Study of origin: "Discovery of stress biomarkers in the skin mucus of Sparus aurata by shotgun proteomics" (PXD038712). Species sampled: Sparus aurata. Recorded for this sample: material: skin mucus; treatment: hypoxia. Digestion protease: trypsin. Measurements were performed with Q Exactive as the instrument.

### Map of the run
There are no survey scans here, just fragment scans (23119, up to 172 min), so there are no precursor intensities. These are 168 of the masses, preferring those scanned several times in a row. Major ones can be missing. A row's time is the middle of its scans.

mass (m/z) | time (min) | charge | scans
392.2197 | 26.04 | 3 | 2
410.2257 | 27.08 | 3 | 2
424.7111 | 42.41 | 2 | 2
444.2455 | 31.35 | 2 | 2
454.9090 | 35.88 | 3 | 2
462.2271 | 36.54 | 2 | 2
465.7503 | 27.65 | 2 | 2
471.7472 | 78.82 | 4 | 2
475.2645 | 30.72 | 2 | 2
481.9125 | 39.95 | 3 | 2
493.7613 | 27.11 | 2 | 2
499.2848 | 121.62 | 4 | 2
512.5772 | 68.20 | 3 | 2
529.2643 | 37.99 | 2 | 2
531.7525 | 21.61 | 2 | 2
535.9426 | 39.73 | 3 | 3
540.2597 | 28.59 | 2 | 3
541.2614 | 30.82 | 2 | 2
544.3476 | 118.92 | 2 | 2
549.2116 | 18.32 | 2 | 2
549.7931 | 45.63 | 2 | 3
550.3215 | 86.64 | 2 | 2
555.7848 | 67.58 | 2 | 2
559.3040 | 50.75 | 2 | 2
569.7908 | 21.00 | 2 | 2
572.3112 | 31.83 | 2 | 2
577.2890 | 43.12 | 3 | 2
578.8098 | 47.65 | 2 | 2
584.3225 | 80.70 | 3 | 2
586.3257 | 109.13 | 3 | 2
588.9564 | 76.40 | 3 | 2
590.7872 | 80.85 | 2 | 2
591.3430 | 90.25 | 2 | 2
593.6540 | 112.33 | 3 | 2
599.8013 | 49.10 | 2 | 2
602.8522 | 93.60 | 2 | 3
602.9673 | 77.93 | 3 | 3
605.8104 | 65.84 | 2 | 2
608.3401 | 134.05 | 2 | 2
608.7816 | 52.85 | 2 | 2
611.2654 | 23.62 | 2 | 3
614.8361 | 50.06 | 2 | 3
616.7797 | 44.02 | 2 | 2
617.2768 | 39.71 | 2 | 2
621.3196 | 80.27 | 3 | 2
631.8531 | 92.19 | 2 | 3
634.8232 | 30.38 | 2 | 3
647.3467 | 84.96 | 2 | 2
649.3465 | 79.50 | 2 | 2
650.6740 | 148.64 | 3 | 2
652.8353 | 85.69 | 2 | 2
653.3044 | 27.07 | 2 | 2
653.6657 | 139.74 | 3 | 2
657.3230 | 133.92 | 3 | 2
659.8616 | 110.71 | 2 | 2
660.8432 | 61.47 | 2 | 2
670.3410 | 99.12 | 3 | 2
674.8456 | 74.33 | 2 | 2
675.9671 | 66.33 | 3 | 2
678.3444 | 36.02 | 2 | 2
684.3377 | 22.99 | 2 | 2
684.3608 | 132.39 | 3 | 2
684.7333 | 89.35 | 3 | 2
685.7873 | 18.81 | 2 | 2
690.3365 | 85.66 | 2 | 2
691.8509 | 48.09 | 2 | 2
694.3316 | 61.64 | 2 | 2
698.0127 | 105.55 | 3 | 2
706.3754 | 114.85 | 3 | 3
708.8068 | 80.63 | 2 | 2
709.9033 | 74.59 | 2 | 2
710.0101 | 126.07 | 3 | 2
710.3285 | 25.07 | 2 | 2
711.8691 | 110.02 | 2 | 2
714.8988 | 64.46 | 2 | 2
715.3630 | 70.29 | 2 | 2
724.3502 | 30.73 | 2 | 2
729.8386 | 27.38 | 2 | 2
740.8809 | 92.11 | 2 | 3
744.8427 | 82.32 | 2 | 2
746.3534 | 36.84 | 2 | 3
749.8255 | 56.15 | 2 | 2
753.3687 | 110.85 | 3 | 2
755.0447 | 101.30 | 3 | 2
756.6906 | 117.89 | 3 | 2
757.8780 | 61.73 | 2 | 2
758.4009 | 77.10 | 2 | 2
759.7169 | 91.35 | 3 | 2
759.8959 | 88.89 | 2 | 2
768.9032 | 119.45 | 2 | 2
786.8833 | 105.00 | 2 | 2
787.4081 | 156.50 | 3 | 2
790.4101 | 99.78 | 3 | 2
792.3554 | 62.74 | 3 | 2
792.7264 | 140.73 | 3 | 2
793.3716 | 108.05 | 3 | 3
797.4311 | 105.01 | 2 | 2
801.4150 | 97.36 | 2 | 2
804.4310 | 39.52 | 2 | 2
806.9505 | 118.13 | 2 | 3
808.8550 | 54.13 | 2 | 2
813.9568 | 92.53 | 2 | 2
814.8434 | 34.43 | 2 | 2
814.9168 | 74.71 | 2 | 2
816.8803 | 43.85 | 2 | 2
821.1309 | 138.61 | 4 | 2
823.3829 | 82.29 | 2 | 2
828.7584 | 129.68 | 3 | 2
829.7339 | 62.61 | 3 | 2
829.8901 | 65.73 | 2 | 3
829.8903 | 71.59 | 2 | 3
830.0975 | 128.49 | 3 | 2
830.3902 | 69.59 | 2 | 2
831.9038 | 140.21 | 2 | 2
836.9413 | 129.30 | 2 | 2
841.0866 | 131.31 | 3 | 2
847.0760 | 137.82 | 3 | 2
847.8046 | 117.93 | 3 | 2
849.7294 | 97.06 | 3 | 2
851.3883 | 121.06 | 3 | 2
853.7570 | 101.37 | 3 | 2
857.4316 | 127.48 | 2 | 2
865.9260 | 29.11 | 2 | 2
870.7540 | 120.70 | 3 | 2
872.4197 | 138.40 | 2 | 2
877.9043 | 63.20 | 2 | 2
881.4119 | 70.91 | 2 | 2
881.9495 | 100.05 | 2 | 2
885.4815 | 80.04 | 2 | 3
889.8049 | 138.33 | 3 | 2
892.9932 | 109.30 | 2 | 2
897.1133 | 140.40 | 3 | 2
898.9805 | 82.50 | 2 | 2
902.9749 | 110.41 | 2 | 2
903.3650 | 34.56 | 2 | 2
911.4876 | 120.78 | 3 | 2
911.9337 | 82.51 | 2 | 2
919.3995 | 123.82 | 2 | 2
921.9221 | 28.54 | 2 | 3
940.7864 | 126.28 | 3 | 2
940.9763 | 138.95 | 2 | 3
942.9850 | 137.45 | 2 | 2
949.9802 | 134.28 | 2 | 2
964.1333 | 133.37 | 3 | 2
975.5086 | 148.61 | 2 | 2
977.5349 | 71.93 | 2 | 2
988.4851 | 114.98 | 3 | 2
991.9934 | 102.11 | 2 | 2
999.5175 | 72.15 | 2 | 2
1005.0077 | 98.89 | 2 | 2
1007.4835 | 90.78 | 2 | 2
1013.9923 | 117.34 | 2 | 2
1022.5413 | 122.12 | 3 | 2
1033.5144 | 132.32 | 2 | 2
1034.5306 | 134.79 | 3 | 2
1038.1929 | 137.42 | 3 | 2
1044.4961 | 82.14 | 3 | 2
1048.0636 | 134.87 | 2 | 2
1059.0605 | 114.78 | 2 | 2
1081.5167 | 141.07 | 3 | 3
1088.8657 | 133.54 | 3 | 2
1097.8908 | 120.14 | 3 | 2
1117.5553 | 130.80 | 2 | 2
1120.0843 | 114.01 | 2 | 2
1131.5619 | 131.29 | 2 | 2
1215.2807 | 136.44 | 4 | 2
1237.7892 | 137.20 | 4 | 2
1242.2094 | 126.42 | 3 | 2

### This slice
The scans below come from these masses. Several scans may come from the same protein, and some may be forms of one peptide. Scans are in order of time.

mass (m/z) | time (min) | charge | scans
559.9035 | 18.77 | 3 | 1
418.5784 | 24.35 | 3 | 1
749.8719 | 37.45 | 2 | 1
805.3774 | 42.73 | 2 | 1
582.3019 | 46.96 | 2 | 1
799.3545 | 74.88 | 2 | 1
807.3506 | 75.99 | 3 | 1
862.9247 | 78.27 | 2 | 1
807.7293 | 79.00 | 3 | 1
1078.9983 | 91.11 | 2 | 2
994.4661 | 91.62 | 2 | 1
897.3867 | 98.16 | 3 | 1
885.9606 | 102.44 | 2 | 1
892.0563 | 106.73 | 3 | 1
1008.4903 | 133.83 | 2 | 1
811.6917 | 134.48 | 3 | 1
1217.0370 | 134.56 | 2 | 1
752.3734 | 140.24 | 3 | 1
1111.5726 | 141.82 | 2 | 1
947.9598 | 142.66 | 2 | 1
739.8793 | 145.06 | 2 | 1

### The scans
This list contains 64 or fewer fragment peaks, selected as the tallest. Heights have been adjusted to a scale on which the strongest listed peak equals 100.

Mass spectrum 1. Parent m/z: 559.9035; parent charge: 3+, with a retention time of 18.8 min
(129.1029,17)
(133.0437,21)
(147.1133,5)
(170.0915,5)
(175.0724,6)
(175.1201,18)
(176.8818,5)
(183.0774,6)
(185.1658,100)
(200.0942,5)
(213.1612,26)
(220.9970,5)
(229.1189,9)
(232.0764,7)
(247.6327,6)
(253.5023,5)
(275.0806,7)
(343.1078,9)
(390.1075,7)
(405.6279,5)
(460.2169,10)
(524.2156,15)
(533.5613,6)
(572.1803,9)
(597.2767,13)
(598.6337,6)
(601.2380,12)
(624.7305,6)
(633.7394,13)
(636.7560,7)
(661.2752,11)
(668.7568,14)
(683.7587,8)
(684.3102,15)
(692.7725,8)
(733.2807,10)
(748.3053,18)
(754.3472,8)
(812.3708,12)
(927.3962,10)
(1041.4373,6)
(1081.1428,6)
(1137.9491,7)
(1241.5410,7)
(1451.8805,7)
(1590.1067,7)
Fragment ions:
y1: 175.1201
y4: 524.2156
y5: 661.2752
y6: 748.3053
y11^2: 668.7568
y12^2: 733.2807
b2: 213.1612
y4-64: 460.2169
y5-64: 597.2767
y6-64: 684.3102
y7-64: 812.3708
y8-64: 927.3962
y9-64: 1041.4373
y10-17^2: 624.7305
y11-64^2: 636.7560
a2: 185.1658
VE internal: 229.1189
AC[Carbamidomethyl] internal: 232.0764
C[Carbamidomethyl]N internal: 275.0806
C[Carbamidomethyl]ND internal: 390.1075
imm. C(cam): 133.0437
Proposed sequence: LVEAC[Carbamidomethyl]NDQSHSM[Oxidation]DR
Match probability: 99%
Source protein: Myotubularin-related protein 9 (MTMR9, A0A671VPJ0)

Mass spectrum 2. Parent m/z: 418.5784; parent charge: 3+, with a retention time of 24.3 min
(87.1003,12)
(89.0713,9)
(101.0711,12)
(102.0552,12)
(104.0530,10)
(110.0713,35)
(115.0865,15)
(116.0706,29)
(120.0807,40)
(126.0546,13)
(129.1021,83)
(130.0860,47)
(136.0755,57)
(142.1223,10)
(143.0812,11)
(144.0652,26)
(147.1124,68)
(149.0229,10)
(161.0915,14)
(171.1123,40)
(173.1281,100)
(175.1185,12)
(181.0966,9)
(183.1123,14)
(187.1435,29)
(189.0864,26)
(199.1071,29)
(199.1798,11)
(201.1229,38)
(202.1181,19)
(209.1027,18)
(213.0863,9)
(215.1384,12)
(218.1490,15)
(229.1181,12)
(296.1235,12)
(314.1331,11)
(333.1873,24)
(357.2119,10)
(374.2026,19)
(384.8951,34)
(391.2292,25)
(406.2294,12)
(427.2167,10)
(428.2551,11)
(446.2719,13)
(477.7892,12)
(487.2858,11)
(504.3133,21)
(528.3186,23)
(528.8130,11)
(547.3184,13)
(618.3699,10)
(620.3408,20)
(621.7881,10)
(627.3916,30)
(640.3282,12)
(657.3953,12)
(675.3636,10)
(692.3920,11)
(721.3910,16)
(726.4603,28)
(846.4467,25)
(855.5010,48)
Fragment ions:
y1: 147.1124
y4: 528.3186
y5: 627.3916
y6: 726.4603
y7: 855.5010
y7^2: 428.2551
y8^2: 477.7892
y10^3: 384.8951
b2: 199.1071
y1-18: 129.1021
y1-17: 130.0860
b2-18: 181.0966
a2: 171.1123
PTVE internal: 427.2167
imm. Q: 101.0711
imm. E: 102.0552
Proposed sequence: TPTVEVVRPQK
Match probability: 99%
Source protein: Envoplakin-like (LOC115575925, A0A671U1Y1)
Probably co-isolated: AQAHPAMTLASR, 3+, precursor 418.55. Ions: y1 175.1185, y3 333.1873, y4 446.2719, y5 547.3184, y8 846.4467

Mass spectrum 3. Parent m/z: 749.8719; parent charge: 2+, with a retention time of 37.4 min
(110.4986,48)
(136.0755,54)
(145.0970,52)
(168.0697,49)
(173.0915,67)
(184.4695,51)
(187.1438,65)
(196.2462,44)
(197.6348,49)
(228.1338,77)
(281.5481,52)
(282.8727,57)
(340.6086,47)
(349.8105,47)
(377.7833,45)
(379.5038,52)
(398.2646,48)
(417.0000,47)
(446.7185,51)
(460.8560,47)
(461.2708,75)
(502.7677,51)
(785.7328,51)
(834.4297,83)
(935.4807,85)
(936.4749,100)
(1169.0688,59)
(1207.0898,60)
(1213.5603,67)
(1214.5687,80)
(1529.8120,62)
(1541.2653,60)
Fragment ions:
y4: 461.2708
y8: 834.4297
y9: 935.4807
y11: 1213.5603
b2: 173.0915
a2: 145.0970
imm. Y: 136.0755
y11 M+1: 1214.5687
Proposed sequence: ATIDYTSNTANVTK
Match probability: 90%
Source protein: Fucose-1-phosphate guanylyltransferase (FPGT, A0A671UVX4)

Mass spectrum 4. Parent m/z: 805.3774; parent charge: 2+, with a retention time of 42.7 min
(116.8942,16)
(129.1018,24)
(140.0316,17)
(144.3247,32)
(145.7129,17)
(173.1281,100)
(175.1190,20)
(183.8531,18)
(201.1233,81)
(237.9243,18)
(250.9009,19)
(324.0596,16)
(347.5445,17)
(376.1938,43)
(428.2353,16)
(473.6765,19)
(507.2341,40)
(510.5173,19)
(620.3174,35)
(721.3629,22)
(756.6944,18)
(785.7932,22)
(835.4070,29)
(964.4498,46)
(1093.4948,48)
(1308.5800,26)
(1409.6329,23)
Fragment ions:
y1: 175.1190
y3: 376.1938
y4: 507.2341
y5: 620.3174
y6: 721.3629
y7: 835.4070
y8: 964.4498
y9: 1093.4948
y11: 1308.5800
y12: 1409.6329
b2: 201.1233
a2: 173.1281
Proposed sequence: TVTSQEENTLMSNR
Match probability: 99%
Source protein: Envoplakin-like (LOC115575925, A0A671U1Y1)

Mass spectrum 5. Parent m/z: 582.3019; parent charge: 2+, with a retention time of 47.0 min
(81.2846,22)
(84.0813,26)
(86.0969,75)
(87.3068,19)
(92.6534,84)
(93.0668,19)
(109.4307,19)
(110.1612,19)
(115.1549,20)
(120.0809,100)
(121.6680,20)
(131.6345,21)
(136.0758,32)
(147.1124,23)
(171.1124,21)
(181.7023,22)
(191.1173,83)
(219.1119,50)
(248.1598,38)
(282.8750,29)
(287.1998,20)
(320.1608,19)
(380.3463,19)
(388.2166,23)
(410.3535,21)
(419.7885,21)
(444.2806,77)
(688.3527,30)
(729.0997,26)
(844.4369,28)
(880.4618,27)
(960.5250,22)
Fragment ions:
y1: 147.1124
y2: 248.1598
y4: 444.2806
y6: 688.3527
y8: 844.4369
b2: 219.1119
b3: 320.1608
a2: 191.1173
imm. K-17: 84.0813
imm. F: 120.0809
Proposed sequence: AFTGVEDPVTK
Match probability: 99%
Source protein: Envoplakin-like (LOC115575925, A0A671U1Y1)

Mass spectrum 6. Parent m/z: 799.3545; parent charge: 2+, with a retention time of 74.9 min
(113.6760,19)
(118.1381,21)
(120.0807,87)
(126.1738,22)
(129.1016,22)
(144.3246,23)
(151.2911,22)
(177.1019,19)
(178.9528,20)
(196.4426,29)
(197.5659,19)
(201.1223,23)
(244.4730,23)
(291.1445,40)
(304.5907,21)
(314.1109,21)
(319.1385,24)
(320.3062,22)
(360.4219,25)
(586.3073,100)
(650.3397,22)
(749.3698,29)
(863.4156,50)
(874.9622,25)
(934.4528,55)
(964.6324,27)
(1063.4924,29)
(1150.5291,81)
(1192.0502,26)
Fragment ions:
y4: 586.3073
y5: 749.3698
y6: 863.4156
y7: 934.4528
y8: 1063.4924
y9: 1150.5291
b4: 319.1385
a4: 291.1445
imm. F: 120.0807
Proposed sequence: GGGFESEANYPQWR
Match probability: 99%
Source protein: Myotubularin-related protein 9 (MTMR9, A0A671VPJ0)

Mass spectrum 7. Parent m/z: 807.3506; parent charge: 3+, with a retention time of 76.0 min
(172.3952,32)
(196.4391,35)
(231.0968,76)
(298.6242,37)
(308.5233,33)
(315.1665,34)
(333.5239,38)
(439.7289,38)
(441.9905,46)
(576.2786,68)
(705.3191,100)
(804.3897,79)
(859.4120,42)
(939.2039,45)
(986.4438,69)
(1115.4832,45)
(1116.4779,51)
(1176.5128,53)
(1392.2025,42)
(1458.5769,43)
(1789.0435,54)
Fragment ions:
y5: 576.2786
y6: 705.3191
y7: 804.3897
y11: 1176.5128
b8: 986.4438
b9: 1115.4832
b9 M+1: 1116.4779
Proposed sequence: ERLEEEAEEEGGEEVEGGWEK
Match probability: 90%
Source protein: Eukaryotic translation initiation factor 3 subunit C (EIF3C, A0A671YKL5)

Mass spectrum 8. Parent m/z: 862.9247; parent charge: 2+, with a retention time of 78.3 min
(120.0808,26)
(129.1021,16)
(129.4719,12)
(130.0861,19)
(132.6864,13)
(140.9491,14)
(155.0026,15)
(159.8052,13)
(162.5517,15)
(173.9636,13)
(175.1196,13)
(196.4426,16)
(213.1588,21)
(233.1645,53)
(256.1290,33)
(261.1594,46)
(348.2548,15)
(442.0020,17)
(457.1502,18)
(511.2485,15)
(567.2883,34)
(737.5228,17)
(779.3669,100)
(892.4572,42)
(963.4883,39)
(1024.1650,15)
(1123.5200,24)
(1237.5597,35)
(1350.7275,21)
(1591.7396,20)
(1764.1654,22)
Fragment ions:
y1: 175.1196
y4: 567.2883
y6: 779.3669
y7: 892.4572
y8: 963.4883
y9: 1123.5200
y10: 1237.5597
b2: 261.1594
a2: 233.1645
IV internal: 213.1588
imm. F: 120.0808
Proposed sequence: FIVQNC[Carbamidomethyl]ALPDTYQR
Match probability: 99%
Source protein: Maestro heat-like repeat family member 1 (mroh1, A0A671WT89)

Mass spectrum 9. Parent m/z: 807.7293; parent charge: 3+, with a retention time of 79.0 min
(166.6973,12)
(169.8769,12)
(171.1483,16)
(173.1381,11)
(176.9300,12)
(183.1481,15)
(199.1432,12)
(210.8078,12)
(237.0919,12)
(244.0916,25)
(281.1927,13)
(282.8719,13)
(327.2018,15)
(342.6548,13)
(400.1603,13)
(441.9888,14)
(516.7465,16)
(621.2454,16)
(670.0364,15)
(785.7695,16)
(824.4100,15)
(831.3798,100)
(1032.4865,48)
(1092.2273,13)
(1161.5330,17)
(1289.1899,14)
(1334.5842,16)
Fragment ions:
y5: 621.2454
y7: 831.3798
y21^2: 1161.5330
b2: 199.1432
a2: 171.1483
Proposed sequence: VVNAAHTFYNGTTTLPISDEDR
Match probability: 60%
Source protein: GMP synthase [glutamine-hydrolyzing] (GMPS, A0A671YAN0), if the peptide is right

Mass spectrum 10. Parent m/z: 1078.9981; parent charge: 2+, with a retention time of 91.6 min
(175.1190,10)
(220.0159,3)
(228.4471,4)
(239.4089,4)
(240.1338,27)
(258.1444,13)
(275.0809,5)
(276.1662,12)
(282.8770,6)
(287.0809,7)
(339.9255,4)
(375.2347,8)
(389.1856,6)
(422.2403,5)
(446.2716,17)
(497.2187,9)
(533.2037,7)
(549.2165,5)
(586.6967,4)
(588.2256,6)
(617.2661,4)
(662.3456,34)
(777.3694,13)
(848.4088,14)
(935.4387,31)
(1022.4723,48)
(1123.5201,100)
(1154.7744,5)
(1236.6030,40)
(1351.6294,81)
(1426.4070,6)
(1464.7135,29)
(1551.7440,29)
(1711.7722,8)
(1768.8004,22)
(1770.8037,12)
Fragment ions:
y1: 175.1190
y2: 276.1662
y3: 375.2347
y4: 446.2716
y6: 662.3456
y7: 777.3694
y8: 848.4088
y9: 935.4387
y10: 1022.4723
y11: 1123.5201
y12: 1236.6030
y13: 1351.6294
y14: 1464.7135
y15: 1551.7440
y16: 1711.7722
y17: 1768.8004
b3: 258.1444
b4: 389.1856
b3-18: 240.1338
b6-18: 588.2256
Proposed sequence: GSLMGC[Carbamidomethyl]SIDITSSADSEAVTR
Match probability: 99%
Source protein: Calpain-2 catalytic subunit (CAPN2, A0A671TE09)

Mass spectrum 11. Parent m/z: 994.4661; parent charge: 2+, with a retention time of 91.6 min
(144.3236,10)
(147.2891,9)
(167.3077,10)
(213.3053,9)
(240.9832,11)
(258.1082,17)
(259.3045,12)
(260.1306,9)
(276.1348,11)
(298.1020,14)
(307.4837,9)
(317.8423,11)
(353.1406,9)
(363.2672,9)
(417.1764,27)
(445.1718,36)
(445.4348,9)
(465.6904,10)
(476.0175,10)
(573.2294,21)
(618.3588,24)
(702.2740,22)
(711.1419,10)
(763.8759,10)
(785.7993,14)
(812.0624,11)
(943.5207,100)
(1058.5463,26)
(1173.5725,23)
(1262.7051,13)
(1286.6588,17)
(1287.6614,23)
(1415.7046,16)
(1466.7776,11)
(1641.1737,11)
Fragment ions:
y5: 618.3588
y8: 943.5207
y9: 1058.5463
y10: 1173.5725
y11: 1286.6588
y12: 1415.7046
b3: 298.1020
b4: 445.1718
b5: 573.2294
b6: 702.2740
y13-17^2: 763.8759
a4: 417.1764
QE internal: 258.1082
FQ internal: 276.1348
y11 M+1: 1287.6614
Proposed sequence: [Gln->pyro-Glu]-QADFQELDDPVESRVEK
Match probability: 99%
Source protein: Calpain-2 catalytic subunit (CAPN2, A0A671TE09)

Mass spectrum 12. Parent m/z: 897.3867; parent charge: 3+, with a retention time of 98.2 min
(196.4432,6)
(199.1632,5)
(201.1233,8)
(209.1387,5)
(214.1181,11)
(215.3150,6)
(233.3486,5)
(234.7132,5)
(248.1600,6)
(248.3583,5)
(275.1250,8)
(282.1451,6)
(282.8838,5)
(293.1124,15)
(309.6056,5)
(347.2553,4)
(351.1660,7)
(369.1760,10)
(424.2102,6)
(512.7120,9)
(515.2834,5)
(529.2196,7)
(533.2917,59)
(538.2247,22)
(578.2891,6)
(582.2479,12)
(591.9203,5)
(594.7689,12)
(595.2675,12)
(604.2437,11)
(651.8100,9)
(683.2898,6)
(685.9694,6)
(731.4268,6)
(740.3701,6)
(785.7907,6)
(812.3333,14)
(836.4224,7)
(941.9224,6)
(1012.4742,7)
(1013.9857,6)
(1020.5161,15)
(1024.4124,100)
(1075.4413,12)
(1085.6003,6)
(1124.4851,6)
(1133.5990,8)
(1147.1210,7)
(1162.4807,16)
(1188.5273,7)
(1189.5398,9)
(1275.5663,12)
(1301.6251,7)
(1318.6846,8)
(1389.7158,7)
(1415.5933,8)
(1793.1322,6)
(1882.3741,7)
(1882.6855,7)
Fragment ions:
y5: 683.2898
y6: 812.3333
y8: 1024.4124
y8^2: 512.7120
y11: 1415.5933
b11: 1162.4807
b12: 1275.5663
Proposed sequence: TGEDM[Oxidation]HTVGFAIYEVPDEYC[Carbamidomethyl]GQR
Match probability: 60%
Source protein: a variant or close relative of Calpain-2 catalytic subunit (CAPN2, A0A671TE09), if the peptide is right
Probably co-isolated: HHAEEPSATDLLAGQLSSDVVPTSTK, 3+, precursor 897.45. Ions: y2 248.1600, b2 275.1250, y5 533.2917, b5 604.2437, y7 731.4268, y10 1020.5161, b10 1075.4413, y11 1133.5990, b11 1188.5273, y13 1318.6846, y14 1389.7158

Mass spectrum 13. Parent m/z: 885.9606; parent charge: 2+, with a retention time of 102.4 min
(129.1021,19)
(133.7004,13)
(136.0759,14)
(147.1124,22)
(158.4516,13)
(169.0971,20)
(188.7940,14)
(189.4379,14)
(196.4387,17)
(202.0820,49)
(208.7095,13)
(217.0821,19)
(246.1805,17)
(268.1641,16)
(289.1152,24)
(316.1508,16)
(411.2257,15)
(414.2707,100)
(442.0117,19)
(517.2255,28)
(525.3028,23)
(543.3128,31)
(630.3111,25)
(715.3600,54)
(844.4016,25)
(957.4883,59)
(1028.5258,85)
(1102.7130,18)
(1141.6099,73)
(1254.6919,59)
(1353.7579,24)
Fragment ions:
y1: 147.1124
y2: 246.1805
y4: 414.2707
y5: 543.3128
y7: 715.3600
y8: 844.4016
y9: 957.4883
y10: 1028.5258
y11: 1141.6099
y12: 1254.6919
y13: 1353.7579
b2: 202.0820
b3: 289.1152
b5: 517.2255
b6: 630.3111
y1-18: 129.1021
y5-18: 525.3028
PA internal: 169.0971
SE internal: 217.0821
PAV internal: 268.1641
SEV internal: 316.1508
Proposed sequence: SNSEVLLALEGDEPAVK
Match probability: 99%
Source protein: Envoplakin-like (LOC115575925, A0A671U1Y1)

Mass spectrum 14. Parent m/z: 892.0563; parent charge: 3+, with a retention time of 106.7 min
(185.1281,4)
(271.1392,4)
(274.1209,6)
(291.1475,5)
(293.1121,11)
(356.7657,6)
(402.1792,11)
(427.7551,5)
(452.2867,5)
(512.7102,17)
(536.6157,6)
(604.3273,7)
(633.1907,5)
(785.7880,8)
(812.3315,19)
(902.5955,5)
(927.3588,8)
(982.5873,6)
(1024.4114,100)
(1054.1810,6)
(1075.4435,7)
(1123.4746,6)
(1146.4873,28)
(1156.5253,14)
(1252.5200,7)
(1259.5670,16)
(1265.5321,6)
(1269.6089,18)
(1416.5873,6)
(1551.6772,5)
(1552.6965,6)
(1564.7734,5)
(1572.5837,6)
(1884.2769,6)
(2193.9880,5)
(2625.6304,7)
Fragment ions:
y6: 812.3315
y7: 927.3588
y8: 1024.4114
y8^2: 512.7102
y9: 1123.4746
y10: 1252.5200
b10: 1075.4435
b11: 1146.4873
b12: 1259.5670
b14: 1551.6772
AI internal: 185.1281
YE internal: 293.1121
Proposed sequence: TGEDMHTVGFAIYEVPDEYC[Carbamidomethyl]GQR
Match probability: 90%
Source protein: a variant or close relative of Calpain-2 catalytic subunit (CAPN2, A0A671TE09)

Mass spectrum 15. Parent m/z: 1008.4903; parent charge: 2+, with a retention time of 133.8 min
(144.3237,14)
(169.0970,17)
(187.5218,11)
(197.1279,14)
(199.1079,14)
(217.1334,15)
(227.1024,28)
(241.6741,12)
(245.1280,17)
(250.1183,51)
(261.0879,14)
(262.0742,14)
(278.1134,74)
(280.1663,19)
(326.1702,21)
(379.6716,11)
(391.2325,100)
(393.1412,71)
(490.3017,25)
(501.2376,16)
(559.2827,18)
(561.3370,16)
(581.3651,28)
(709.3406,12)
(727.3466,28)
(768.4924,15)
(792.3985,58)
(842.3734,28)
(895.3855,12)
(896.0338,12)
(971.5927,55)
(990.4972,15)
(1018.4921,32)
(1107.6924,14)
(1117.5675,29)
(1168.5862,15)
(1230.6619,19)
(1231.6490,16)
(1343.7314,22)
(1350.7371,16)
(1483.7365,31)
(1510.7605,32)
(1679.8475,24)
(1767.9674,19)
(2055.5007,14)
Fragment ions:
y3: 391.2325
y4: 490.3017
y5: 561.3370
y9: 971.5927
y12: 1350.7371
y13: 1510.7605
b2: 278.1134
b3: 393.1412
b2-17: 261.0879
a2: 250.1183
PTVLAV internal: 581.3651
Proposed sequence: NYDLC[Carbamidomethyl]DTYPTVLAVPFK
Match probability: 99%
Source protein: Myotubularin (MTM1, A0A671WI66)

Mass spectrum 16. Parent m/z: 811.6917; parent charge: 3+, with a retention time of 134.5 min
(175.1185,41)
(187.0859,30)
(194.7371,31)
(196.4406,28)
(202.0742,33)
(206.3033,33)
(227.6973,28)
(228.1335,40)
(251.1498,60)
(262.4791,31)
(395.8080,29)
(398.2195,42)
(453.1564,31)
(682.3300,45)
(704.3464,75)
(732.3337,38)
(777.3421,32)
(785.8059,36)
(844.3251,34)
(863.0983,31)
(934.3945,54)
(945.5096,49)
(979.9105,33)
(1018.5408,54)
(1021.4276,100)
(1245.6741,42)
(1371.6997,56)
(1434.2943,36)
Fragment ions:
y1: 175.1185
y5: 704.3464
y7: 934.3945
y8: 1021.4276
b6: 682.3300
Proposed sequence: NPWGQVEWTGAWSDDSQQWR
Match probability: 90%
Source protein: Calpain-2 catalytic subunit (CAPN2, A0A671TE09)

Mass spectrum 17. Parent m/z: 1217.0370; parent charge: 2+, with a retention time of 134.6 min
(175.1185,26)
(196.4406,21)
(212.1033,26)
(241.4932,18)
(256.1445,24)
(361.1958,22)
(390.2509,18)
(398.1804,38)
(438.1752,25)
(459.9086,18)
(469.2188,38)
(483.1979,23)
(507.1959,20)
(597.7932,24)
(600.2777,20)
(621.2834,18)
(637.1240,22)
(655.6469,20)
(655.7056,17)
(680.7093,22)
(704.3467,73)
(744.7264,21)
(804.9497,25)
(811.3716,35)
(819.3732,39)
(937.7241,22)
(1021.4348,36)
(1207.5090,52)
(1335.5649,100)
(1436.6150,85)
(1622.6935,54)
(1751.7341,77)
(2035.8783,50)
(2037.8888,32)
The same neutral mass as scan 16, in a different charge state and at about the same time. Shared peaks include that scan's y1, y5 and y8.
Fragment ions:
y1: 175.1185
y2: 361.1958
y5: 704.3467
y6: 819.3732
y8: 1021.4348
y9: 1207.5090
y11: 1335.5649
y12: 1436.6150
y13: 1622.6935
y14: 1751.7341
y17: 2035.8783
b2: 212.1033
b3: 398.1804
b7: 811.3716
b4-17: 438.1752
PWGQ internal: 469.2188
Proposed sequence: NPWGQVEWTGAWSDDSQQWR
Match probability: 99%
Source protein: Calpain-2 catalytic subunit (CAPN2, A0A671TE09)

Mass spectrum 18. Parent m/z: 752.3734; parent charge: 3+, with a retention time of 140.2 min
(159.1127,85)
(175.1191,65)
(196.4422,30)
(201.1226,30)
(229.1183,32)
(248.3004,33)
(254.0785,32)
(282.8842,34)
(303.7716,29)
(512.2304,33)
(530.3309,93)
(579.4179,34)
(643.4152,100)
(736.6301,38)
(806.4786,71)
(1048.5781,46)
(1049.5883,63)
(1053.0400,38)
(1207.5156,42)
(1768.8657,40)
Fragment ions:
y1: 175.1191
y4: 530.3309
y5: 643.4152
y6: 806.4786
y8: 1048.5781
a2: 159.1127
VE-28 internal: 201.1226
VE internal: 229.1183
Proposed sequence: SVEEC[Carbamidomethyl]VFDLQNQYILLER
Match probability: 90%
Source protein: Envoplakin-like (LOC115575925, A0A671U1Y1)

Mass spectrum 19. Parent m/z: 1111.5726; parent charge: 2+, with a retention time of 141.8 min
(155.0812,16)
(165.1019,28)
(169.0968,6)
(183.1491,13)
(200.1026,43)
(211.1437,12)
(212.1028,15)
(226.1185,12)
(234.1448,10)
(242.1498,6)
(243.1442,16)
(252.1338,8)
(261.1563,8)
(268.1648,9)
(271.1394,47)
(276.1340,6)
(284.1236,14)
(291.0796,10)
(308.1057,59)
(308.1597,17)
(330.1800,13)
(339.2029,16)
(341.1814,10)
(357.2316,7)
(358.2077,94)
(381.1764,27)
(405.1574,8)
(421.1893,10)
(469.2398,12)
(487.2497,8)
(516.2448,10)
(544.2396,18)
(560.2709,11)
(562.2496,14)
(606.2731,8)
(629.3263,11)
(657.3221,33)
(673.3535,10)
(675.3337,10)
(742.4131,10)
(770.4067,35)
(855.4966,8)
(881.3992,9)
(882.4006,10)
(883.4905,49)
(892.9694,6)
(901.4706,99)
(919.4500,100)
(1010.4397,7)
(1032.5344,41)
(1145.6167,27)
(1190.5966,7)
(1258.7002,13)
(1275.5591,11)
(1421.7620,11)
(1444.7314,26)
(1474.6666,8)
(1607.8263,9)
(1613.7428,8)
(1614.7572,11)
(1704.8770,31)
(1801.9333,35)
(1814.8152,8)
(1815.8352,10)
Fragment ions:
y2: 261.1563
y3: 358.2077
y4: 487.2497
y8: 919.4500
y9: 1032.5344
y10: 1145.6167
y11: 1258.7002
y12: 1421.7620
y14: 1607.8263
y15: 1704.8770
y16: 1801.9333
y16^2: 901.4706
b2: 308.1057
b3: 421.1893
b10: 1190.5966
y2-18: 243.1442
y3-17: 341.1814
y4-18: 469.2398
PG internal: 155.0812
LP-28 internal: 183.1491
LP internal: 211.1437
PN internal: 212.1028
PPG internal: 252.1338
PGE internal: 284.1236
PPGE internal: 381.1764
PPGEY internal: 544.2396
PGEYL internal: 560.2709
PSTFE internal: 562.2496
PPGEYL internal: 657.3221
PGEYLI internal: 673.3535
Proposed sequence: FC[Carbamidomethyl]LPPGEYLIIPSTFEPNK
Match probability: 65%
Could also be: FC[Carbamidomethyl]LPPGEYLILPSTFEPNK 25%
Source protein: Calpain-2 catalytic subunit (CAPN2, A0A671TE09)

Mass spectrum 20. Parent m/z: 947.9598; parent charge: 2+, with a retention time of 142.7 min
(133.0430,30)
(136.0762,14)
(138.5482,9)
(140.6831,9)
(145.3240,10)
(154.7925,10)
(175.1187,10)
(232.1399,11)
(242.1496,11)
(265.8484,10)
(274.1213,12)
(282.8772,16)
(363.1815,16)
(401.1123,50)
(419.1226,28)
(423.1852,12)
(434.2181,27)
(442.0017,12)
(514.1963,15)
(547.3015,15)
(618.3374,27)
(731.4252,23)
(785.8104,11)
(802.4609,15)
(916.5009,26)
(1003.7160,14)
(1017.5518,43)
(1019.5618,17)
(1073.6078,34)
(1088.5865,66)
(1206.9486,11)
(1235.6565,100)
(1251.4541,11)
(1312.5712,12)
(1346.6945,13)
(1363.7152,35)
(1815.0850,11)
Fragment ions:
y1: 175.1187
y2: 232.1399
y3: 363.1815
y4: 434.2181
y5: 547.3015
y6: 618.3374
y7: 731.4252
y8: 802.4609
y9: 916.5009
y10: 1017.5518
y11: 1088.5865
y12: 1235.6565
y13: 1363.7152
b3: 419.1226
y13-17: 1346.6945
b3-18: 401.1123
b4-18: 514.1963
LQ internal: 242.1496
C[Carbamidomethyl]L internal: 274.1213
imm. C(cam): 133.0430
Proposed sequence: EEC[Carbamidomethyl]LQFATNALALAMGR
Match probability: 99%
Source protein: proteasome endopeptidase complex (psmb12, A0A671XGN4)

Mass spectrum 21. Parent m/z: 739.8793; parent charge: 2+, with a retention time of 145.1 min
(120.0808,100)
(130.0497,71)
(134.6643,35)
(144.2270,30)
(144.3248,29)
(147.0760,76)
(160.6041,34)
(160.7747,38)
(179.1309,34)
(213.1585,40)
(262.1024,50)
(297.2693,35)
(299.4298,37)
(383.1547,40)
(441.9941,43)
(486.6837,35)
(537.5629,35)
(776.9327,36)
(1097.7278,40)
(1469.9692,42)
Fragment ions:
y1: 147.0760
y2: 262.1024
b2: 213.1585
y1-17: 130.0497
imm. F: 120.0808
Proposed sequence: VILGNDLPTFFDQ
Match probability: 90%
Source protein: Proteasome subunit beta (PSMB9, A0A671XE06)

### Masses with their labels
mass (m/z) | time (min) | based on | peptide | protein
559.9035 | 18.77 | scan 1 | LVEAC[Carbamidomethyl]NDQSHSM[Oxidation]DR | MTMR9
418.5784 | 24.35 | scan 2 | TPTVEVVRPQK | Envoplakin-like (A0A671U1Y1)
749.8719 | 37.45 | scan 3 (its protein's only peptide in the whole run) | ATIDYTSNTANVTK | FPGT (rests on one peptide)
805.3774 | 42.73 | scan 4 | TVTSQEENTLMSNR | Envoplakin-like (A0A671U1Y1)
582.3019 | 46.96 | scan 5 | AFTGVEDPVTK | Envoplakin-like (A0A671U1Y1)
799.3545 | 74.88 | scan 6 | GGGFESEANYPQWR | MTMR9
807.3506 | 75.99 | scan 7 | ERLEEEAEEEGGEEVEGGWEK | EIF3C
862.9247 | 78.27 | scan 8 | FIVQNC[Carbamidomethyl]ALPDTYQR | mroh1
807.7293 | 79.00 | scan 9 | VVNAAHTFYNGTTTLPISDEDR (uncertain) | GMPS, if the peptide is right
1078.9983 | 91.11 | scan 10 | GSLMGC[Carbamidomethyl]SIDITSSADSEAVTR | CAPN2
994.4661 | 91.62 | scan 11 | [Gln->pyro-Glu]-QADFQELDDPVESRVEK | CAPN2
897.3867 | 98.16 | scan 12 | TGEDM[Oxidation]HTVGFAIYEVPDEYC[Carbamidomethyl]GQR (uncertain) | a variant or close relative of CAPN2, if the peptide is right
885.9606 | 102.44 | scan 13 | SNSEVLLALEGDEPAVK | Envoplakin-like (A0A671U1Y1)
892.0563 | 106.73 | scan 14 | TGEDMHTVGFAIYEVPDEYC[Carbamidomethyl]GQR | a variant or close relative of CAPN2
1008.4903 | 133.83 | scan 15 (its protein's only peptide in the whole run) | NYDLC[Carbamidomethyl]DTYPTVLAVPFK | MTM1 (rests on one peptide)
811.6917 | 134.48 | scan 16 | NPWGQVEWTGAWSDDSQQWR | CAPN2
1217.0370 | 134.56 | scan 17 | NPWGQVEWTGAWSDDSQQWR | CAPN2
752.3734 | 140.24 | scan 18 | SVEEC[Carbamidomethyl]VFDLQNQYILLER | Envoplakin-like (A0A671U1Y1)
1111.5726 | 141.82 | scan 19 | FC[Carbamidomethyl]LPPGEYLIIPSTFEPNK (I or L uncertain) | CAPN2
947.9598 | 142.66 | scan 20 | EEC[Carbamidomethyl]LQFATNALALAMGR | psmb12
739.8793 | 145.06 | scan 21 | VILGNDLPTFFDQ | PSMB9

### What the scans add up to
- Scans 1 and 6: 2 peptides of Myotubularin-related protein 9 (MTMR9, A0A671VPJ0). These scans cover residues 249-262 and 281-294 of its 549 residues.
- Scans 2, 4, 5, 13 and 18: 5 peptides of Envoplakin-like (LOC115575925, A0A671U1Y1). These scans cover residues 346-362, 477-487, 1329-1346, 1555-1568 and 1923-1933 of its 2057 residues.
- Scans 10, 11, 14, 16, 17 and 19: 5 peptides of Calpain-2 catalytic subunit (CAPN2, A0A671TE09) or of its close relatives. Scan 12 may belong here too.